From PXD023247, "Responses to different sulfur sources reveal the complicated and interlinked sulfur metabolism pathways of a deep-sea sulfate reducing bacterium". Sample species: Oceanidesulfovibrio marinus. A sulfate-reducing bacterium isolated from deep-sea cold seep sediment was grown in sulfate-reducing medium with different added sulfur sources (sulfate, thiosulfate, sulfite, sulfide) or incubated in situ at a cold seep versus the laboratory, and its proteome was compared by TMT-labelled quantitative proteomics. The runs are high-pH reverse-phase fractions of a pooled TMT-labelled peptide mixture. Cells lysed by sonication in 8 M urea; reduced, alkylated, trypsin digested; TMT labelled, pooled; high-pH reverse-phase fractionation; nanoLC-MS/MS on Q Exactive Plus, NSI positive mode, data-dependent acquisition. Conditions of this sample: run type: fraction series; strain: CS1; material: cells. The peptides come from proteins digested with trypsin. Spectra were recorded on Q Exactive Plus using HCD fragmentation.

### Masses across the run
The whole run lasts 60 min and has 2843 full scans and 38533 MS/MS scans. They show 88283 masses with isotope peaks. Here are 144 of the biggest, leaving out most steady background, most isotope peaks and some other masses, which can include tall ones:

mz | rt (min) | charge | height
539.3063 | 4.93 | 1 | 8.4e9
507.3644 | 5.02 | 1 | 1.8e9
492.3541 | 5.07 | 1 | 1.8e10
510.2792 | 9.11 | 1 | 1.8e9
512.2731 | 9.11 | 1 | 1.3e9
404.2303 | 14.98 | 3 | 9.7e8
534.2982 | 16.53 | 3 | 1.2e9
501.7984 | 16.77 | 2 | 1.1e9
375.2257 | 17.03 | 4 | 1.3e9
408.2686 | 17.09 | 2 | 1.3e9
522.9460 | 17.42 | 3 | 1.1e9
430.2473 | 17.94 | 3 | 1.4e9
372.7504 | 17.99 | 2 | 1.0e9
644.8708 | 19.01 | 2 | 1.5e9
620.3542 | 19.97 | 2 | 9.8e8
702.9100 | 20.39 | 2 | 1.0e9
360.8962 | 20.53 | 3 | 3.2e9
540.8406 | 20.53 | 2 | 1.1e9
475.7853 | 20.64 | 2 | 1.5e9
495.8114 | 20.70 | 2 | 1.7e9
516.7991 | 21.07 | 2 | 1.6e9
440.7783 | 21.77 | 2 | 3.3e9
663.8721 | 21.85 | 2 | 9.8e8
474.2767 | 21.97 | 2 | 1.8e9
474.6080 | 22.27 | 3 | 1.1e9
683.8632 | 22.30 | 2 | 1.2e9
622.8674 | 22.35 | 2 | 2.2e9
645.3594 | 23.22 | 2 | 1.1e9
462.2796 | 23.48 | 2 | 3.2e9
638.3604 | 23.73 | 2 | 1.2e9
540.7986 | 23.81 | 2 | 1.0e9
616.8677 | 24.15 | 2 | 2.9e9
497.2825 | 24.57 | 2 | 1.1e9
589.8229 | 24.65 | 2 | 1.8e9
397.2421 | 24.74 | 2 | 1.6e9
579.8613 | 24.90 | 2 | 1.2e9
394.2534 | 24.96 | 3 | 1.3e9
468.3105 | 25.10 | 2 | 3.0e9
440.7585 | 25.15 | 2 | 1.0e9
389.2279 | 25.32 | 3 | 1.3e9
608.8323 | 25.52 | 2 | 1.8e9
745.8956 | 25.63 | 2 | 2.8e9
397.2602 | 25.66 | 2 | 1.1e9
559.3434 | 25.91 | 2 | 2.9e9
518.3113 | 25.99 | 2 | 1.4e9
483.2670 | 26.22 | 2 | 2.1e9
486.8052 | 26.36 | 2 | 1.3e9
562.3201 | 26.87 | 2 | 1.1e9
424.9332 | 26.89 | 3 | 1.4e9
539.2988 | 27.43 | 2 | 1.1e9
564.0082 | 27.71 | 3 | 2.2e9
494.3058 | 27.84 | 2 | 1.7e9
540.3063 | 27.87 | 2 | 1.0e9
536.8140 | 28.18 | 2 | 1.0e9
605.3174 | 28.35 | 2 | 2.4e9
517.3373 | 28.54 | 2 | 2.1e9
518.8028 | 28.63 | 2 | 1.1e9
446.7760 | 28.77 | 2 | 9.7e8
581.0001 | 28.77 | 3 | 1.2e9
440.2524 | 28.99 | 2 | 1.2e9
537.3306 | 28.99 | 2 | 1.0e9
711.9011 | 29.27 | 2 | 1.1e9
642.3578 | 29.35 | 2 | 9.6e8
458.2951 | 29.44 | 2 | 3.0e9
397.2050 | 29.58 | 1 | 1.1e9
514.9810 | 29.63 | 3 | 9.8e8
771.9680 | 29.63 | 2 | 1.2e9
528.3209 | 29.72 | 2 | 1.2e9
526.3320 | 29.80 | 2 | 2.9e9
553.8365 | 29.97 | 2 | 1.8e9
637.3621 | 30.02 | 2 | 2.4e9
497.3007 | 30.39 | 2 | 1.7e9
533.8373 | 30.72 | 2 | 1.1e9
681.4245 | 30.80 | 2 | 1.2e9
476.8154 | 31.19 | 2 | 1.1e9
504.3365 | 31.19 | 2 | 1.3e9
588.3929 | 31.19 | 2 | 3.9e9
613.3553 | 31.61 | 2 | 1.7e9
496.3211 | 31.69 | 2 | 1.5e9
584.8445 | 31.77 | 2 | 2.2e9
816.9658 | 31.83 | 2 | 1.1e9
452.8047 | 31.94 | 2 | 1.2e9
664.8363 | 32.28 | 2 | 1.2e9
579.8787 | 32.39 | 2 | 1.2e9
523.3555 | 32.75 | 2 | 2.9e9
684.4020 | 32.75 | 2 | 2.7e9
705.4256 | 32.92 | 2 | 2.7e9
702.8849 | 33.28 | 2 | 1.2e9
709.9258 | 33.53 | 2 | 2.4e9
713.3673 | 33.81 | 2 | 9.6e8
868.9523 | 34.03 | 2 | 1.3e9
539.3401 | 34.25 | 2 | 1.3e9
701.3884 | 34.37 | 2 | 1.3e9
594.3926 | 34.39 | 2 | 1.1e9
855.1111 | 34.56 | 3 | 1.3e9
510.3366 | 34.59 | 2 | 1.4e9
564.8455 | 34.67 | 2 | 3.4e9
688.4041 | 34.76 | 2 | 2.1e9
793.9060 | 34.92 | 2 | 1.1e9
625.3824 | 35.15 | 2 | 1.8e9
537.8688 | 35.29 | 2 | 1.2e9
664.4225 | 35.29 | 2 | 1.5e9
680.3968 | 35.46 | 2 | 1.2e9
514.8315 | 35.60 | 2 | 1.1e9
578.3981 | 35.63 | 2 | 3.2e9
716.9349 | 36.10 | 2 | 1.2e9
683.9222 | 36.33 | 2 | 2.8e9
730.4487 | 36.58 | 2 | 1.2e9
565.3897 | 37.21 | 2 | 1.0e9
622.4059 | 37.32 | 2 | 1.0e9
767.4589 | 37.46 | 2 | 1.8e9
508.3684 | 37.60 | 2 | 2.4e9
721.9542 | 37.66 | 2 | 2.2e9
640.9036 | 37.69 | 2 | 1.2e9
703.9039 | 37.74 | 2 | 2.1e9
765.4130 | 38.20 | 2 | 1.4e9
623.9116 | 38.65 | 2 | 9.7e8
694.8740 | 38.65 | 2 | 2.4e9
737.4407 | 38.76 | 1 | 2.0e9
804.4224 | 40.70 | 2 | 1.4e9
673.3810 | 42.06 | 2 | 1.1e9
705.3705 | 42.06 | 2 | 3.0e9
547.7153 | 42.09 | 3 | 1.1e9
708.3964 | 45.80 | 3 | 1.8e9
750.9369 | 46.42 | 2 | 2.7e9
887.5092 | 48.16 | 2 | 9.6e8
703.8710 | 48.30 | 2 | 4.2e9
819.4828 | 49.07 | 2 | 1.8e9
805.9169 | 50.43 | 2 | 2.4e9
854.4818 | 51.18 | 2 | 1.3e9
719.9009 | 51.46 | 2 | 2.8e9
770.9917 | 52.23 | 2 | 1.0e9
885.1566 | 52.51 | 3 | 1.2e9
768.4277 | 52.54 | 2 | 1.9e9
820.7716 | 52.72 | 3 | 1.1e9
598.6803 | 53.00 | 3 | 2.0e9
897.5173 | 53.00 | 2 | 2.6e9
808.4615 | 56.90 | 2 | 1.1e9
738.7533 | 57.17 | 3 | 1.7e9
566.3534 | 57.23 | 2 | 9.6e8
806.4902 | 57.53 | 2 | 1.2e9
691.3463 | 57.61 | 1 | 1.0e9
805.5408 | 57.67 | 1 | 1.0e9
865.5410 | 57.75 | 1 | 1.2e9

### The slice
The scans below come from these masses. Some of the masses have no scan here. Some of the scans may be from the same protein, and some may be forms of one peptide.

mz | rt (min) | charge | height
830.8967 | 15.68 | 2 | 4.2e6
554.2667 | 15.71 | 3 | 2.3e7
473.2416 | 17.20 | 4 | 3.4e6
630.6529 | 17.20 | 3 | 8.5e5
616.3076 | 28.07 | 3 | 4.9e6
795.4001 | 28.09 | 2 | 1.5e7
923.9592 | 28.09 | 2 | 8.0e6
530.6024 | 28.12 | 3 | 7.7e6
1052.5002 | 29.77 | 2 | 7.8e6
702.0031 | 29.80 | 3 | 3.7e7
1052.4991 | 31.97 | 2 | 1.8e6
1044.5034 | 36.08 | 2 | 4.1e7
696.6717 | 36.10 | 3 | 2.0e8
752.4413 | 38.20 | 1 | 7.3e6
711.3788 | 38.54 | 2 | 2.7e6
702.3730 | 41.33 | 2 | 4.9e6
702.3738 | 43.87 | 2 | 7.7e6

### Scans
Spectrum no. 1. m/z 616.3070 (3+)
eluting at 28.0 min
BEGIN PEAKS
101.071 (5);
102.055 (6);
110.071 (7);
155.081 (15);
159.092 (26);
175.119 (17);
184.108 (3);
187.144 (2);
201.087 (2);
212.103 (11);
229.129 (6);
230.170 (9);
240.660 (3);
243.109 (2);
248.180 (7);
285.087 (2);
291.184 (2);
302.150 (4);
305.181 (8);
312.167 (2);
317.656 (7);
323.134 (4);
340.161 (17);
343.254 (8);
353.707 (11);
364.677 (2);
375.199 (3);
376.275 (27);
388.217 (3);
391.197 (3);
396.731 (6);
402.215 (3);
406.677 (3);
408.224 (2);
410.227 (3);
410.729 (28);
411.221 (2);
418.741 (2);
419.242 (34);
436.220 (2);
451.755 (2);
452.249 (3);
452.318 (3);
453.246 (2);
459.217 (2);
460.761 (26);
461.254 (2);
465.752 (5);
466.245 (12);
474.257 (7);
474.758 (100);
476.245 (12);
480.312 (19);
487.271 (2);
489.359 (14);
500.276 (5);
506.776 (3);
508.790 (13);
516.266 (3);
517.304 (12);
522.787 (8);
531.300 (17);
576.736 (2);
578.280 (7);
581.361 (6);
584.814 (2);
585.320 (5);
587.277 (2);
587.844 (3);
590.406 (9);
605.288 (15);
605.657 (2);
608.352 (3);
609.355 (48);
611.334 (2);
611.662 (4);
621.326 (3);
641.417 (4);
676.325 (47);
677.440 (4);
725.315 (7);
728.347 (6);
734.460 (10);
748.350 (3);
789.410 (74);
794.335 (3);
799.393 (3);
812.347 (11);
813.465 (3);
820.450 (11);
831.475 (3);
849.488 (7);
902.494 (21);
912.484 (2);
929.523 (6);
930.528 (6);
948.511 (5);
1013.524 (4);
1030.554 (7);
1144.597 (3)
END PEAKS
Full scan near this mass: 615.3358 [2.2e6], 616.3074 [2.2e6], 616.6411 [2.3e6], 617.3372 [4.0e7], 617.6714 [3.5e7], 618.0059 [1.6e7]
What each peak is: {"376.275": "y1+", "489.359": "y2+", "590.406": "y3+", "677.440": "y4+", "734.460": "y5+", "849.488": "y6+", "578.280": "b3+", "725.315": "b4+", "812.347": "b5+", "831.475": "y6-H2O+", "748.350": "b5-CH4SO+", "794.335": "b5-H2O+", "159.092": "immonium W", "230.170": "whole tag"}
Likeliest peptide: (+229.16)-TSC(+57.02)M(+15.99)SWDGSTLK(+229.16)
Estimated confidence: 90%
Also possible: none found

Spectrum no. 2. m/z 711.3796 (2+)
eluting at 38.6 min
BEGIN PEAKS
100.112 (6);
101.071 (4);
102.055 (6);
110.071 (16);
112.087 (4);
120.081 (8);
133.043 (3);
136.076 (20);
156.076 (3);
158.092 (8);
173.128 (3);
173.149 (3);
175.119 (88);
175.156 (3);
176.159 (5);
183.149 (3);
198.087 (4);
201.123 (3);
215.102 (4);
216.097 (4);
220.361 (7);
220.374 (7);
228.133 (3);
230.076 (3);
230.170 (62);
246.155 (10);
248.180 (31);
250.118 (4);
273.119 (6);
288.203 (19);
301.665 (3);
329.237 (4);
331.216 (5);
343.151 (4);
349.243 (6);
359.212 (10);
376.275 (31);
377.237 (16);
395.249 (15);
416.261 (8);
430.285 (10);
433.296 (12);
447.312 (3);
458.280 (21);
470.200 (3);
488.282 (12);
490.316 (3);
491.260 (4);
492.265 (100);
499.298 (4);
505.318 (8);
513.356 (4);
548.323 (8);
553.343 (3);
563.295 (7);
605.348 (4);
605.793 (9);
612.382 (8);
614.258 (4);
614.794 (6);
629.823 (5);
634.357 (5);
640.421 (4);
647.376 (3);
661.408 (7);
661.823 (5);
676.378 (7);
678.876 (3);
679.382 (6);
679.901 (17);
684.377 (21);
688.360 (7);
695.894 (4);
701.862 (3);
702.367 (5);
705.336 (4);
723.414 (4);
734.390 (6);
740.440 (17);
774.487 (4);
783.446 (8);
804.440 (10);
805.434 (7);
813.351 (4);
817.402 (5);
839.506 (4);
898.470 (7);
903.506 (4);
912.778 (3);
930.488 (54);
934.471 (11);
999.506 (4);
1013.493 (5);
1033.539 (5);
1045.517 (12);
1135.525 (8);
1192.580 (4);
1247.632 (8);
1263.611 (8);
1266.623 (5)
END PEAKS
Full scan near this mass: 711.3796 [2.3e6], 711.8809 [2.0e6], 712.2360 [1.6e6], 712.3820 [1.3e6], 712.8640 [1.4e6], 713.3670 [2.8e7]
What each peak is: {"175.119": "y1+", "488.282": "y4+", "688.360": "y6+", "817.402": "y7+", "930.488": "y8+", "1045.517": "y9+", "377.237": "b1+", "492.265": "b2+", "605.348": "b3+", "734.390": "b4+", "805.434": "b5+", "934.471": "b6+", "1033.539": "b7+", "1247.632": "b9+", "158.092": "y1-NH3+", "273.119": "y2-NH3+", "349.243": "a1+", "702.367": "p-H2O++", "102.055": "immonium E", "112.087": "immonium R-NH3", "120.081": "immonium F", "230.170": "whole tag"}
Likeliest peptide: (+229.16)-FDIEAEVVDR
Estimated confidence: 99%
Also possible: none found

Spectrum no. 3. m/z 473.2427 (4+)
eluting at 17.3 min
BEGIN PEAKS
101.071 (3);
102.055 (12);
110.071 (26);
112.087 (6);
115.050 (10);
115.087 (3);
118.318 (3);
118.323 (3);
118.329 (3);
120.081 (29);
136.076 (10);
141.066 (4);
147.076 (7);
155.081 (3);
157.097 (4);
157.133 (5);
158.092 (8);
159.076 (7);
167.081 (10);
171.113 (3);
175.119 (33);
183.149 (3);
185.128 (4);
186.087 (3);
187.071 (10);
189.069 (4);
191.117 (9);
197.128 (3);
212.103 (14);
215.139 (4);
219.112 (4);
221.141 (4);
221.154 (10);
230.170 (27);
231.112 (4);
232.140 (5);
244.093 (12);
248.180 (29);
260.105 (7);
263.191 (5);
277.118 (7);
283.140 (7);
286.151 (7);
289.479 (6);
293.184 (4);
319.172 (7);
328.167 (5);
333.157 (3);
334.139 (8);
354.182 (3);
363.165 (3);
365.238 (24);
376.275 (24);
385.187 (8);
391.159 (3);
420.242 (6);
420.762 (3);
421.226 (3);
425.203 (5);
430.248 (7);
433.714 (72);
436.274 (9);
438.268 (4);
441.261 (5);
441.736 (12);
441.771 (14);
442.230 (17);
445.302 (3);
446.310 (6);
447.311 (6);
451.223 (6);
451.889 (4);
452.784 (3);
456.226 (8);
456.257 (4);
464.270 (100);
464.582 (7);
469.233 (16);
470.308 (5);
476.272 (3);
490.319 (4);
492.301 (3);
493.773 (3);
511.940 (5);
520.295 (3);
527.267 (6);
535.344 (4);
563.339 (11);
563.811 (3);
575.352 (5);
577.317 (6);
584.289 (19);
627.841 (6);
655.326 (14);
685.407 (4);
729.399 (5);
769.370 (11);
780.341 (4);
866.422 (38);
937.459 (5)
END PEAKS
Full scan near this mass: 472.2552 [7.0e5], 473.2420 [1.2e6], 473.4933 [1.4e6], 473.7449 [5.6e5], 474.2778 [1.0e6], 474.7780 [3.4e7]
What each peak is: {"175.119": "y1+", "232.140": "y2+", "319.172": "y3+", "456.226": "y4+", "527.267": "y5+", "584.289": "y6+", "655.326": "y7+", "328.167": "y7++", "219.112": "y7+++", "769.370": "y8+", "385.187": "y8++", "866.422": "y9+", "433.714": "y9++", "289.479": "y9+++", "937.459": "y10+", "469.233": "y10++", "464.270": "b2+", "563.339": "b3+", "158.092": "y1-NH3+", "425.203": "y9-NH3++", "436.274": "a2+", "535.344": "a3+", "115.050": "internal-GG", "157.097": "internal-VG", "159.076": "internal-GE-CO", "186.087": "internal-NA", "187.071": "internal-GE", "212.103": "internal-PN", "244.093": "internal-GGE", "277.118": "internal-EF", "283.140": "internal-APN", "334.139": "internal-GEF", "391.159": "internal-GGEF", "102.055": "immonium E", "110.071": "immonium H", "112.087": "immonium R-NH3", "120.081": "immonium F", "136.076": "immonium Y", "230.170": "whole tag"}
Likeliest peptide: (+229.16)-AYVGGEFAPNAGAHSGR
Estimated confidence: 99%
Also possible: none found

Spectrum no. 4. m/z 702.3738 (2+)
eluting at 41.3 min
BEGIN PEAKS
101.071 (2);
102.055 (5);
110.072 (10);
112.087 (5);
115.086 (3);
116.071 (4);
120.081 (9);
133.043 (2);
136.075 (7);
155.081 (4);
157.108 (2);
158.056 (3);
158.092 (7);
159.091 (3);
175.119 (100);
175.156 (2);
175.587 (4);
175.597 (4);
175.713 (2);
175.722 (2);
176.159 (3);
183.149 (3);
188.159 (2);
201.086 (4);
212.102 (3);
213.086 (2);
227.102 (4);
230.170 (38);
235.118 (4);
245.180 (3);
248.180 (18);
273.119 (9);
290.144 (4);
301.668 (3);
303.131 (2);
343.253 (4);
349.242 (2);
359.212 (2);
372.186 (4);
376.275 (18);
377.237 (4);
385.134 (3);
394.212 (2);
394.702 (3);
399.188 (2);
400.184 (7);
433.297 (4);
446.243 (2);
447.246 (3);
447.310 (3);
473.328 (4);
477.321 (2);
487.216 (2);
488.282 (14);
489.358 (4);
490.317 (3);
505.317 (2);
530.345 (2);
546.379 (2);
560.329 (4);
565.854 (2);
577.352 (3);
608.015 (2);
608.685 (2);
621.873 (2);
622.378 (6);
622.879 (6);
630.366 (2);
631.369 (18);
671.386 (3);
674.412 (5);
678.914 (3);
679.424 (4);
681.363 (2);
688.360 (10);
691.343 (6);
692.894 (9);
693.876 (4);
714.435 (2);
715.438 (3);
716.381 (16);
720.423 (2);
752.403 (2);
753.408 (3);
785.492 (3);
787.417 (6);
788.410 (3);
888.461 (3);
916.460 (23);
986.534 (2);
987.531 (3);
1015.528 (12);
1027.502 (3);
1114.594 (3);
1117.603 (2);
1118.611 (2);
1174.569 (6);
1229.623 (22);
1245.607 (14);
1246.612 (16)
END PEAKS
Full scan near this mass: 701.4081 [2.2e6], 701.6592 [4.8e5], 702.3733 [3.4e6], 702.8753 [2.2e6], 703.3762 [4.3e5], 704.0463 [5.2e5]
What each peak is: {"175.119": "y1+", "290.144": "y2+", "488.282": "y4+", "688.360": "y6+", "1027.502": "y9+", "377.237": "b1+", "716.381": "b4+", "787.417": "b5+", "916.460": "b6+", "1015.528": "b7+", "1114.594": "b8+", "1229.623": "b9+", "157.108": "y1-H2O+", "158.092": "y1-NH3+", "273.119": "y2-NH3+", "372.186": "y3-NH3+", "349.242": "a1+", "888.461": "a6+", "987.531": "a7+", "102.055": "immonium E", "112.087": "immonium R-NH3", "120.081": "immonium F", "230.170": "whole tag"}
Likeliest peptide: (+229.16)-FD(-18.01)IEAEVVDR
Estimated confidence: 45%
Also possible: (+229.16)-FDIE(-18.01)AEVVDR - 40%
Localization is not certain.

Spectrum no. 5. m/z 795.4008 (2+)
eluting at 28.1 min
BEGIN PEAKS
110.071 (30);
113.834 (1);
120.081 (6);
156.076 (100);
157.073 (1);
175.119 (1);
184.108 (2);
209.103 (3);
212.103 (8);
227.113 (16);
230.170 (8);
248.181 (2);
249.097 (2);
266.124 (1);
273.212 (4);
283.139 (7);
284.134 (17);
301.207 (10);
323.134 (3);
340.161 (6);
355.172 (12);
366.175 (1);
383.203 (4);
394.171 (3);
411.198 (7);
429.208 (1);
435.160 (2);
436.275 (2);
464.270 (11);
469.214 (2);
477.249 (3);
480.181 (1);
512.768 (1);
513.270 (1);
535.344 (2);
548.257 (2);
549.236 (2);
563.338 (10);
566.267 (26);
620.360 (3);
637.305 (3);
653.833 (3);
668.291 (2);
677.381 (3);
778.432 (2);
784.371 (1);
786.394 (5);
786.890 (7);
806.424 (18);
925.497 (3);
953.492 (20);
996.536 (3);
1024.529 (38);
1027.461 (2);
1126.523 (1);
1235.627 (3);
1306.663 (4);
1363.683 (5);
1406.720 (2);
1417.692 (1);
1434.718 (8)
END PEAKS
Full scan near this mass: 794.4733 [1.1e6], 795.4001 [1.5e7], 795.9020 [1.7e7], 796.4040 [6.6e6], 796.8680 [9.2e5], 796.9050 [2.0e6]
Compared with scan 3, this peptide measures about 300.15 Da lighter. Recurring here: that scan's b2+ and b3+. Shifted by that mass: that scan's y4+ to 156.076 (y1+ here), y5+ to 227.113 (y2+ here), y6+ to 284.134 (y3+ here), y7+ to 355.172 (y4+ here), y8+ to 469.214 (y5+ here).
What each peak is: {"156.076": "y1+", "227.113": "y2+", "284.134": "y3+", "355.172": "y4+", "469.214": "y5+", "566.267": "y6+", "637.305": "y7+", "784.371": "y8+", "1027.461": "y11+", "1126.523": "y12+", "301.207": "b1+", "464.270": "b2+", "563.338": "b3+", "620.360": "b4+", "677.381": "b5+", "806.424": "b6+", "953.492": "b7+", "1024.529": "b8+", "1235.627": "b10+", "1306.663": "b11+", "1363.683": "b12+", "1434.718": "b13+", "209.103": "y2-H2O+", "266.124": "y3-H2O+", "549.236": "y6-NH3+", "1417.692": "b13-NH3+", "273.212": "a1+", "436.275": "a2+", "535.344": "a3+", "778.432": "a6+", "925.497": "a7+", "996.536": "a8+", "1406.720": "a13+", "786.394": "p-H2O++", "786.890": "p-NH3++", "184.108": "internal-PN-CO", "212.103": "internal-PN", "283.139": "internal-APN", "340.161": "internal-PNAG", "411.198": "internal-PNAGA", "110.071": "immonium H", "120.081": "immonium F", "230.170": "whole tag"}
Likeliest peptide: (+229.16)-AYVGGEFAPNAGAH
Estimated confidence: 99%
Also possible: none found

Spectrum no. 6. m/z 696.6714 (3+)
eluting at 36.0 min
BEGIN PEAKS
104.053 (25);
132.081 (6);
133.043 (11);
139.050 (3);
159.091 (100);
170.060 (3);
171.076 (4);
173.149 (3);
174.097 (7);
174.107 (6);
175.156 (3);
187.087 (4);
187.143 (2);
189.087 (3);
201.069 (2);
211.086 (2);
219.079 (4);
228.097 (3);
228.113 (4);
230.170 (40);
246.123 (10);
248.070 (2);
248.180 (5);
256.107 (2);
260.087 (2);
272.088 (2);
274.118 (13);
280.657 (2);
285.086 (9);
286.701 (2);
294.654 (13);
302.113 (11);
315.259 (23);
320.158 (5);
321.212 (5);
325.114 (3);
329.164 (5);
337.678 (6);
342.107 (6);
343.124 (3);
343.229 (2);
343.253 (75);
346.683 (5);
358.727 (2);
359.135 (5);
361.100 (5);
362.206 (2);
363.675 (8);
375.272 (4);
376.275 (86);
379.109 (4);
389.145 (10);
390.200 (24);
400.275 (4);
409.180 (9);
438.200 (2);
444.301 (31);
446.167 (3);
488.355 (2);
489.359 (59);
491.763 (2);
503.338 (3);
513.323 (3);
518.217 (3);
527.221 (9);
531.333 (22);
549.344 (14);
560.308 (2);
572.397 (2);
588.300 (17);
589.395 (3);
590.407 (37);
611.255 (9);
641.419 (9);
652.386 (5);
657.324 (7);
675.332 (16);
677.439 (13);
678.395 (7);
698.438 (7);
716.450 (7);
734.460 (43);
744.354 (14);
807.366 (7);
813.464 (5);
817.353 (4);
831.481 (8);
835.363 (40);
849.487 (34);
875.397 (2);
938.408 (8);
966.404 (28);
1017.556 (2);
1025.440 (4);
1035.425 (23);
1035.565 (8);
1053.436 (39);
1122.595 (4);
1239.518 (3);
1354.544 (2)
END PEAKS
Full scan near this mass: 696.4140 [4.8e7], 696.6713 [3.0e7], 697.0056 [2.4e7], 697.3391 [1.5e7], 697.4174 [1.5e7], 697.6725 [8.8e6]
Compared with scan 1, the neutral mass is about 241.09 Da heavier. Shared peaks include scan 1's y1+, y2+, y3+, y4+, y5+ and y6+. Shifted by that mass: scan 1's b4+ to 966.404 (b6+ here), b5+ to 1053.436 (b7+ here).
What each peak is: {"376.275": "y1+", "489.359": "y2+", "590.407": "y3+", "677.439": "y4+", "734.460": "y5+", "849.487": "y6+", "1035.565": "y7+", "1122.595": "y8+", "390.200": "b1+", "588.300": "b3+", "675.332": "b4+", "835.363": "b5+", "966.404": "b6+", "1053.436": "b7+", "1239.518": "b8+", "1354.544": "b9+", "572.397": "y3-H2O+", "286.701": "y3-H2O++", "716.450": "y5-H2O+", "358.727": "y5-H2O++", "831.481": "y6-H2O+", "1017.556": "y7-H2O+", "657.324": "b4-H2O+", "817.353": "b5-H2O+", "1035.425": "b7-H2O+", "362.206": "a1+", "560.308": "a3+", "807.366": "a5+", "938.408": "a6+", "1025.440": "a7+", "171.076": "internal-TS-H2O", "189.087": "internal-TS", "201.069": "internal-MS-H2O", "219.079": "internal-MS", "246.123": "internal-SW-CO", "248.070": "internal-SC(+57.02)", "256.107": "internal-SW-H2O", "260.087": "internal-DGS", "274.118": "internal-SW", "302.113": "internal-WD", "359.135": "internal-WDG", "361.100": "internal-SC(+57.02)M-H2O", "379.109": "internal-SC(+57.02)M", "389.145": "internal-SWD", "446.167": "internal-PTSC(+57.02)", "104.053": "immonium M", "133.043": "immonium C(cam)", "159.091": "immonium W", "230.170": "whole tag"}
Likeliest peptide: (+229.16)-C(+57.02)PTSC(+57.02)MSWDGSTLK(+229.16)
Estimated confidence: 99%
Also possible: none found

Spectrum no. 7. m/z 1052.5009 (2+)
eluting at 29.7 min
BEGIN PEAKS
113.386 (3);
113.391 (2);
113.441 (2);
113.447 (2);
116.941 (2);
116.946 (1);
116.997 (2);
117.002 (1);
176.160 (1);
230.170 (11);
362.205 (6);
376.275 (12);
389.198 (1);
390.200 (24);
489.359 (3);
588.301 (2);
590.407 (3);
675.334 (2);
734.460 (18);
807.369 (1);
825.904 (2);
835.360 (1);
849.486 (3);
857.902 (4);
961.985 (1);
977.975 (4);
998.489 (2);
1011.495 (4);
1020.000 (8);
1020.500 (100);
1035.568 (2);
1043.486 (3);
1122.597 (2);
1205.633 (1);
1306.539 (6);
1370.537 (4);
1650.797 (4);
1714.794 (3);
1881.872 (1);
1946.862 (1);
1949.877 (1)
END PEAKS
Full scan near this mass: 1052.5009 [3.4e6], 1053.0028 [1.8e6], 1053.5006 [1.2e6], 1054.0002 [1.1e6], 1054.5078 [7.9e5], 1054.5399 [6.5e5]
Relative to scan 6, this peptide measures about 15.99 Da heavier. Shared peaks include that scan's b5+, y1+, y2+, y3+, y5+, y6+, y7+ and y8+. Shifted by that mass: that scan's b9+ to 1370.537.
What each peak is: {"376.275": "y1+", "489.359": "y2+", "590.407": "y3+", "734.460": "y5+", "849.486": "y6+", "1035.568": "y7+", "1122.597": "y8+", "1714.794": "y13+", "857.902": "y13++", "390.200": "b1+", "588.301": "b3+", "675.334": "b4+", "835.360": "b5+", "1370.537": "b9+", "1205.633": "y9-CH4SO+", "1650.797": "y13-CH4SO+", "825.904": "y13-CH4SO++", "1306.539": "b9-CH4SO+", "362.205": "a1+", "807.369": "a5+", "1020.500": "p-CH4SO++", "1043.486": "p-H2O++", "230.170": "whole tag"}
Likeliest peptide: (+229.16)-C(+57.02)PTSC(+57.02)M(+15.99)SWDGSTLK(+229.16)
Estimated confidence: 99%
Also possible: none found

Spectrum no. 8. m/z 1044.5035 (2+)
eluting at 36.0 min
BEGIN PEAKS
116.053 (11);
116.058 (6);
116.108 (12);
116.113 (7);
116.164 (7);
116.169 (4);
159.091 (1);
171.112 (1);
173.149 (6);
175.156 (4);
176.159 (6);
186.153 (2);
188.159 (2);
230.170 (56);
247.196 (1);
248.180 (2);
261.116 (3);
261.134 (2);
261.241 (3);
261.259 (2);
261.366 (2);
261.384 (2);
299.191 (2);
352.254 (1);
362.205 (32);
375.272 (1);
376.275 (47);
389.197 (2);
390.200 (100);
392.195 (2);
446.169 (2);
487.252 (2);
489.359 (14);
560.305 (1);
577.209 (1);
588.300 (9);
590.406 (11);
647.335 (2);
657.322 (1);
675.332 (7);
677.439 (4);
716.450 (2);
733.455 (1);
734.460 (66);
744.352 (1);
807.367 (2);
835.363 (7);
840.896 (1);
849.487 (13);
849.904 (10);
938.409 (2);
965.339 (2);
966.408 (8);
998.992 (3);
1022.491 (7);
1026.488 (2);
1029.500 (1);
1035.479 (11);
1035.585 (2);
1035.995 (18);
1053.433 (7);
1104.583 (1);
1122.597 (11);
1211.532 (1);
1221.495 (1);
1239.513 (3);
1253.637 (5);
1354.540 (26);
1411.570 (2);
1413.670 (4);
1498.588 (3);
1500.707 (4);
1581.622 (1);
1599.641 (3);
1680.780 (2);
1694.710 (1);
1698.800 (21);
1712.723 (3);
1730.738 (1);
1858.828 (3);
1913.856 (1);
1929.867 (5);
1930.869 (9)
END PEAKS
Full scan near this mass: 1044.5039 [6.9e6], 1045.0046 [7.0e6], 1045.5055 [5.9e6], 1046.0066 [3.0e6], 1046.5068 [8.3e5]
Same neutral mass as scan 6, at another charge and at about the same time. Shared peaks include that scan's b9+, y1+, y2+, y3+, y4+, y5+, y6+ and y8+.
What each peak is: {"376.275": "y1+", "489.359": "y2+", "590.406": "y3+", "677.439": "y4+", "734.460": "y5+", "849.487": "y6+", "1122.597": "y8+", "1253.637": "y9+", "1413.670": "y10+", "1500.707": "y11+", "1698.800": "y13+", "849.904": "y13++", "390.200": "b1+", "487.252": "b2+", "588.300": "b3+", "675.332": "b4+", "835.363": "b5+", "966.408": "b6+", "1053.433": "b7+", "1239.513": "b8+", "1354.540": "b9+", "1411.570": "b10+", "1498.588": "b11+", "1599.641": "b12+", "1712.723": "b13+", "716.450": "y5-H2O+", "1104.583": "y8-H2O+", "1680.780": "y13-H2O+", "840.896": "y13-H2O++", "657.322": "b4-H2O+", "1221.495": "b8-H2O+", "1581.622": "b12-H2O+", "1694.710": "b13-H2O+", "362.205": "a1+", "560.305": "a3+", "647.335": "a4+", "807.367": "a5+", "938.409": "a6+", "1035.995": "p-NH3++", "446.169": "internal-PTSC(+57.02)", "577.209": "internal-PTSC(+57.02)M", "159.091": "immonium W", "230.170": "whole tag"}
Likeliest peptide: (+229.16)-C(+57.02)PTSC(+57.02)MSWDGSTLK(+229.16)
Estimated confidence: 99%
Also possible: none found

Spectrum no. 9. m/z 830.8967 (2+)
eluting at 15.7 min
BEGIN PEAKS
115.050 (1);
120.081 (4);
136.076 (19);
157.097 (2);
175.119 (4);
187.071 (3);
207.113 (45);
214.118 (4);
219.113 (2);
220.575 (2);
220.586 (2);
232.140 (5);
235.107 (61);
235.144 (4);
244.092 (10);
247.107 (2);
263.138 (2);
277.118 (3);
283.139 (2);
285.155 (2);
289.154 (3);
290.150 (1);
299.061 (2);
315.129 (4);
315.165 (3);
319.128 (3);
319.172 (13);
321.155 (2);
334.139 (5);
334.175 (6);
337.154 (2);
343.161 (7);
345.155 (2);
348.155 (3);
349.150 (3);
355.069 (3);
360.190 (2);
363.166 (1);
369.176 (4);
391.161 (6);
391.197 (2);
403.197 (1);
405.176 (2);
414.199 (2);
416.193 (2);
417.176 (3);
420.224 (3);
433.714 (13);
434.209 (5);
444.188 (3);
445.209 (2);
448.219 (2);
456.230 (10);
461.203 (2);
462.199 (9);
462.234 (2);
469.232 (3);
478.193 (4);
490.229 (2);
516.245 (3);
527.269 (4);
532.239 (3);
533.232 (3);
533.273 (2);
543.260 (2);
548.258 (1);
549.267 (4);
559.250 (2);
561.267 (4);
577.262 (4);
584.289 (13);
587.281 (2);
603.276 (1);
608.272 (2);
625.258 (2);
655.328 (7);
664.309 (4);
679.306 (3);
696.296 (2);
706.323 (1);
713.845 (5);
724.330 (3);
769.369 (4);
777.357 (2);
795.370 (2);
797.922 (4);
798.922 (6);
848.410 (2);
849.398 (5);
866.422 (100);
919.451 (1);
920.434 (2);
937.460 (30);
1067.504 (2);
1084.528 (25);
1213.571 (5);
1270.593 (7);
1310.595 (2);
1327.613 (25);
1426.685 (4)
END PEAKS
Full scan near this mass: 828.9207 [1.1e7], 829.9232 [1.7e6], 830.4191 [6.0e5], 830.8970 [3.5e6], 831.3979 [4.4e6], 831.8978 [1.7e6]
Against scan 3, this peptide measures about 229.16 Da lighter. Shared peaks include that scan's y5+, y6+, y7+, y8+, y9+, y9++, y10+ and y10++. Moved by the same mass: that scan's b2+ to 235.107, b3+ to 334.175.
What each peak is: {"175.119": "y1+", "232.140": "y2+", "319.172": "y3+", "456.230": "y4+", "527.269": "y5+", "584.289": "y6+", "655.328": "y7+", "769.369": "y8+", "866.422": "y9+", "433.714": "y9++", "937.460": "y10+", "469.232": "y10++", "1084.528": "y11+", "1213.571": "y12+", "1270.593": "y13+", "1327.613": "y14+", "664.309": "y14++", "1426.685": "y15+", "713.845": "y15++", "235.107": "b2+", "334.175": "b3+", "391.197": "b4+", "448.219": "b5+", "577.262": "b6+", "724.330": "b7+", "795.370": "b8+", "848.410": "y9-H2O+", "849.398": "y9-NH3+", "919.451": "y10-H2O+", "920.434": "y10-NH3+", "1067.504": "y11-NH3+", "1310.595": "y14-NH3+", "559.250": "b6-H2O+", "706.323": "b7-H2O+", "777.357": "b8-H2O+", "207.113": "a2+", "420.224": "a5+", "549.267": "a6+", "115.050": "internal-GG", "157.097": "internal-VG", "187.071": "internal-GE", "214.118": "internal-VGG", "219.113": "internal-FA", "235.144": "internal-YV-CO", "244.092": "internal-GGE", "263.138": "internal-YV", "277.118": "internal-EF", "283.139": "internal-APN", "334.139": "internal-GEF", "343.161": "internal-VGGE", "348.155": "internal-EFA", "391.161": "internal-GGEF", "405.176": "internal-GEFA", "445.209": "internal-EFAP", "548.258": "internal-PNAGAH", "120.081": "immonium F", "136.076": "immonium Y"}
Likeliest peptide: AYVGGEFAPNAGAHSGR
Estimated confidence: 99%
Also possible: none found

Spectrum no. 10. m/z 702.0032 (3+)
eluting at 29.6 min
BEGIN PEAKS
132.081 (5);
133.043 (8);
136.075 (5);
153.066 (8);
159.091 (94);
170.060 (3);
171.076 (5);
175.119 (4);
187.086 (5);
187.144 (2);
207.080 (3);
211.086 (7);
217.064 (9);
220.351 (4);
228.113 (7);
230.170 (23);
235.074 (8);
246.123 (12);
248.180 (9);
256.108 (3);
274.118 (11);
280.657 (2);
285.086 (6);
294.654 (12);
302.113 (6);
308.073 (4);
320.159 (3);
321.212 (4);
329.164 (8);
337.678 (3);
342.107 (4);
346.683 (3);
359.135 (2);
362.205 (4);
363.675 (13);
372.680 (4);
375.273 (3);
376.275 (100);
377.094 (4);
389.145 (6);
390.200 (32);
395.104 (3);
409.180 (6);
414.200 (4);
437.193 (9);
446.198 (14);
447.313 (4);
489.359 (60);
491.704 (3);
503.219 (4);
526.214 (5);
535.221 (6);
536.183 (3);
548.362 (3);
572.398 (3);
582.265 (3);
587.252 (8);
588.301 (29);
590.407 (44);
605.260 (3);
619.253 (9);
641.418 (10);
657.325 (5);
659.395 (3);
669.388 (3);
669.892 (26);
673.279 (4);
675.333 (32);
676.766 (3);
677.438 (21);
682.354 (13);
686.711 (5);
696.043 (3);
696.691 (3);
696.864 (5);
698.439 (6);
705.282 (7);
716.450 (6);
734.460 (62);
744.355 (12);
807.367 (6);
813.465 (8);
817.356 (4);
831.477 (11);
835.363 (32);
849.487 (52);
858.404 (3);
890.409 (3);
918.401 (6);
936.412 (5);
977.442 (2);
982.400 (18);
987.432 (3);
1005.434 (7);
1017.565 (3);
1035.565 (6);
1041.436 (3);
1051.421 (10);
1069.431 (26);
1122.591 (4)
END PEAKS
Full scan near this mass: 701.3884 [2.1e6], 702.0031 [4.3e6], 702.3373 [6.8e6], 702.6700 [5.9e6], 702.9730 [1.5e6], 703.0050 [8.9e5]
Same neutral mass as scan 7, in a different charge state and at about the same time. Recurring here: scan 7's b5+, y1+, y2+, y3+, y5+, y6+, y7+ and y8+.
What each peak is: {"376.275": "y1+", "489.359": "y2+", "590.407": "y3+", "677.438": "y4+", "734.460": "y5+", "849.487": "y6+", "1035.565": "y7+", "1122.591": "y8+", "390.200": "b1+", "588.301": "b3+", "675.333": "b4+", "835.363": "b5+", "982.400": "b6+", "1069.431": "b7+", "572.398": "y3-H2O+", "716.450": "y5-H2O+", "831.477": "y6-H2O+", "657.325": "b4-H2O+", "817.356": "b5-H2O+", "918.401": "b6-CH4SO+", "1005.434": "b7-CH4SO+", "1051.421": "b7-H2O+", "362.205": "a1+", "807.367": "a5+", "1041.436": "a7+", "207.080": "internal-M(+15.99)S-CO", "217.064": "internal-M(+15.99)S-H2O", "235.074": "internal-M(+15.99)S", "246.123": "internal-SW-CO", "256.108": "internal-SW-H2O", "274.118": "internal-SW", "302.113": "internal-WD", "308.073": "internal-C(+57.02)M(+15.99)", "359.135": "internal-WDG", "377.094": "internal-SC(+57.02)M(+15.99)-H2O", "389.145": "internal-SWD", "395.104": "internal-SC(+57.02)M(+15.99)", "536.183": "internal-M(+15.99)SWD", "133.043": "immonium C(cam)", "159.091": "immonium W", "230.170": "whole tag"}
Likeliest peptide: (+229.16)-C(+57.02)PTSC(+57.02)M(+15.99)SWDGSTLK(+229.16)
Estimated confidence: 99%
Also possible: none found

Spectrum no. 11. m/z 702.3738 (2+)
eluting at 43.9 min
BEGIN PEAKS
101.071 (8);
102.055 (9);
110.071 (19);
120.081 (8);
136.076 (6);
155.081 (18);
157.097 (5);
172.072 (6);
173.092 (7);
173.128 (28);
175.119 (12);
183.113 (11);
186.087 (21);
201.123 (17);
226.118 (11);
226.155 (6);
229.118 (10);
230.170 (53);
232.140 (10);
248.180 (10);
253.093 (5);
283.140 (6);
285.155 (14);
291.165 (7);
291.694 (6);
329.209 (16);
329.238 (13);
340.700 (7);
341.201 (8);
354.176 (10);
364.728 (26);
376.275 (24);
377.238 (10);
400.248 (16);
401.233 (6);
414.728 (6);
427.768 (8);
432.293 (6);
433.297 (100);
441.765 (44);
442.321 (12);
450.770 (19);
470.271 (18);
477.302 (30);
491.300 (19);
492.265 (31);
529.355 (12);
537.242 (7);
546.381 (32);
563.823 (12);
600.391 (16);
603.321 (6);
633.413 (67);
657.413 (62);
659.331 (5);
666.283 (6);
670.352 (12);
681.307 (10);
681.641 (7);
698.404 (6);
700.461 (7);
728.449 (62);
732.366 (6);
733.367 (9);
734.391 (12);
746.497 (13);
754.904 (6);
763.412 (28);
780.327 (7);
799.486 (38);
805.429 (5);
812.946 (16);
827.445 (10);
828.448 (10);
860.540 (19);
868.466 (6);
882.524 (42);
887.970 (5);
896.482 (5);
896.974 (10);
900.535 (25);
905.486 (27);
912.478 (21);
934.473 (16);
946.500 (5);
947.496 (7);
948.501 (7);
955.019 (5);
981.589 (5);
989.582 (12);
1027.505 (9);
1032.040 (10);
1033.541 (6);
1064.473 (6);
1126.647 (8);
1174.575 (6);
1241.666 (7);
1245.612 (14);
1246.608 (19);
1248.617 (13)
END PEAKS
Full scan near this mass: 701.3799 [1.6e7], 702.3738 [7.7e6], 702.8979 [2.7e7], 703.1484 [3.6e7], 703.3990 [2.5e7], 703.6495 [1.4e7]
What each peak is: {"175.119": "y1+", "470.271": "y4+", "670.352": "y6+", "912.478": "y8+", "1027.505": "y9+", "377.238": "b1+", "492.265": "b2+", "734.391": "b4+", "805.429": "b5+", "934.473": "b6+", "1033.541": "b7+", "354.176": "y3-NH3+", "102.055": "immonium E", "120.081": "immonium F", "230.170": "whole tag"}
Likeliest peptide: (+229.16)-FDIEAEVVD(-18.01)R
Estimated confidence: 40%
Also possible: none found

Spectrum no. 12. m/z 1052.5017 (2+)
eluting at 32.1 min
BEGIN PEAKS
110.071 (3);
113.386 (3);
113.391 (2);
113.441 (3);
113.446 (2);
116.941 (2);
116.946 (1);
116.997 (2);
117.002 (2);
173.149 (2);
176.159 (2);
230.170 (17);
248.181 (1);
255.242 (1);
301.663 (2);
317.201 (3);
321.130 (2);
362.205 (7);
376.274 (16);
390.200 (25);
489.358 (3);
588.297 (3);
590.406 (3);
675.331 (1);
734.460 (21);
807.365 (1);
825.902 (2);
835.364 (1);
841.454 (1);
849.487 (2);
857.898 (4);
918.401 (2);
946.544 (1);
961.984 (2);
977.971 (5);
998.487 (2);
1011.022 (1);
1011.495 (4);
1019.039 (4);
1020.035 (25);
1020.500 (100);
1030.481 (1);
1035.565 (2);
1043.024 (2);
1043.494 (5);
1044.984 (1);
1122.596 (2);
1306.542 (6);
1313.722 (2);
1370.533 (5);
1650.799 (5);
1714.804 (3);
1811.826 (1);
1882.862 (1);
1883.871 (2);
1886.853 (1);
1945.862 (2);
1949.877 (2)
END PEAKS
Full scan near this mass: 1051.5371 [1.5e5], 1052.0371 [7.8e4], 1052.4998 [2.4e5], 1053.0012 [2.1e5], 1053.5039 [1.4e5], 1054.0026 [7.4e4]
Same neutral mass as scan 10, in a different charge state, but 3 min later. The peaks in common include that scan's b5+, y1+, y2+, y3+, y5+, y6+, y7+ and y8+.
What each peak is: {"376.274": "y1+", "489.358": "y2+", "590.406": "y3+", "734.460": "y5+", "849.487": "y6+", "1035.565": "y7+", "1122.596": "y8+", "1714.804": "y13+", "857.898": "y13++", "390.200": "b1+", "588.297": "b3+", "675.331": "b4+", "835.364": "b5+", "1370.533": "b9+", "1650.799": "y13-CH4SO+", "825.902": "y13-CH4SO++", "918.401": "b6-CH4SO+", "1306.542": "b9-CH4SO+", "362.205": "a1+", "807.365": "a5+", "1020.500": "p-CH4SO++", "1043.494": "p-H2O++", "230.170": "whole tag"}
Likeliest peptide: (+229.16)-C(+57.02)PTSC(+57.02)M(+15.99)SWDGSTLK(+229.16)
Estimated confidence: 99%
Also possible: none found

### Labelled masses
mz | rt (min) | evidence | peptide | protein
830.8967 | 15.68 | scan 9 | AYVGGEFAPNAGAHSGR | dsrA
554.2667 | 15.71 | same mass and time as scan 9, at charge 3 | AYVGGEFAPNAGAHSGR | dsrA
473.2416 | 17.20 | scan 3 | (+229.16)-AYVGGEFAPNAGAHSGR | dsrA
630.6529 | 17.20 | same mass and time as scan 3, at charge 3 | (+229.16)-AYVGGEFAPNAGAHSGR | dsrA
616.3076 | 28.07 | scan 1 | (+229.16)-TSC(+57.02)M(+15.99)SWDGSTLK(+229.16) | dsrA
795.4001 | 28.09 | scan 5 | (+229.16)-AYVGGEFAPNAGAH | dsrA
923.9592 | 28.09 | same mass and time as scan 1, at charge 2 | (+229.16)-TSC(+57.02)M(+15.99)SWDGSTLK(+229.16) | dsrA
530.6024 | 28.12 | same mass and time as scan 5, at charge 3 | (+229.16)-AYVGGEFAPNAGAH | dsrA
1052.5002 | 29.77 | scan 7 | (+229.16)-C(+57.02)PTSC(+57.02)M(+15.99)SWDGSTLK(+229.16) | dsrA
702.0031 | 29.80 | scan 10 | (+229.16)-C(+57.02)PTSC(+57.02)M(+15.99)SWDGSTLK(+229.16) | dsrA
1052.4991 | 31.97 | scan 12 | (+229.16)-C(+57.02)PTSC(+57.02)M(+15.99)SWDGSTLK(+229.16) | dsrA
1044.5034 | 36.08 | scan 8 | (+229.16)-C(+57.02)PTSC(+57.02)MSWDGSTLK(+229.16) | dsrA
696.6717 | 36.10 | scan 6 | (+229.16)-C(+57.02)PTSC(+57.02)MSWDGSTLK(+229.16) | dsrA
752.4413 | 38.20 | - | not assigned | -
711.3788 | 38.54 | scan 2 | (+229.16)-FDIEAEVVDR | dsrA
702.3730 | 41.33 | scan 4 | (+229.16)-FD(-18.01)IEAEVVDR (site uncertain) | dsrA
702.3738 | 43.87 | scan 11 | (+229.16)-FDIEAEVVD(-18.01)R (only a guess) | dsrA, if the peptide is right

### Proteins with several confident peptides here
- Scans 1, 2, 3, 4, 5, 6, 7, 8, 9, 10 and 12: 5 peptides of Dissimilatory-type sulfite reductase subunit alpha (dsrA, A0A6P1ZMT0). These scans cover residues 253-269 and 274-297 of its 437 residues. Scan 11 may belong here too.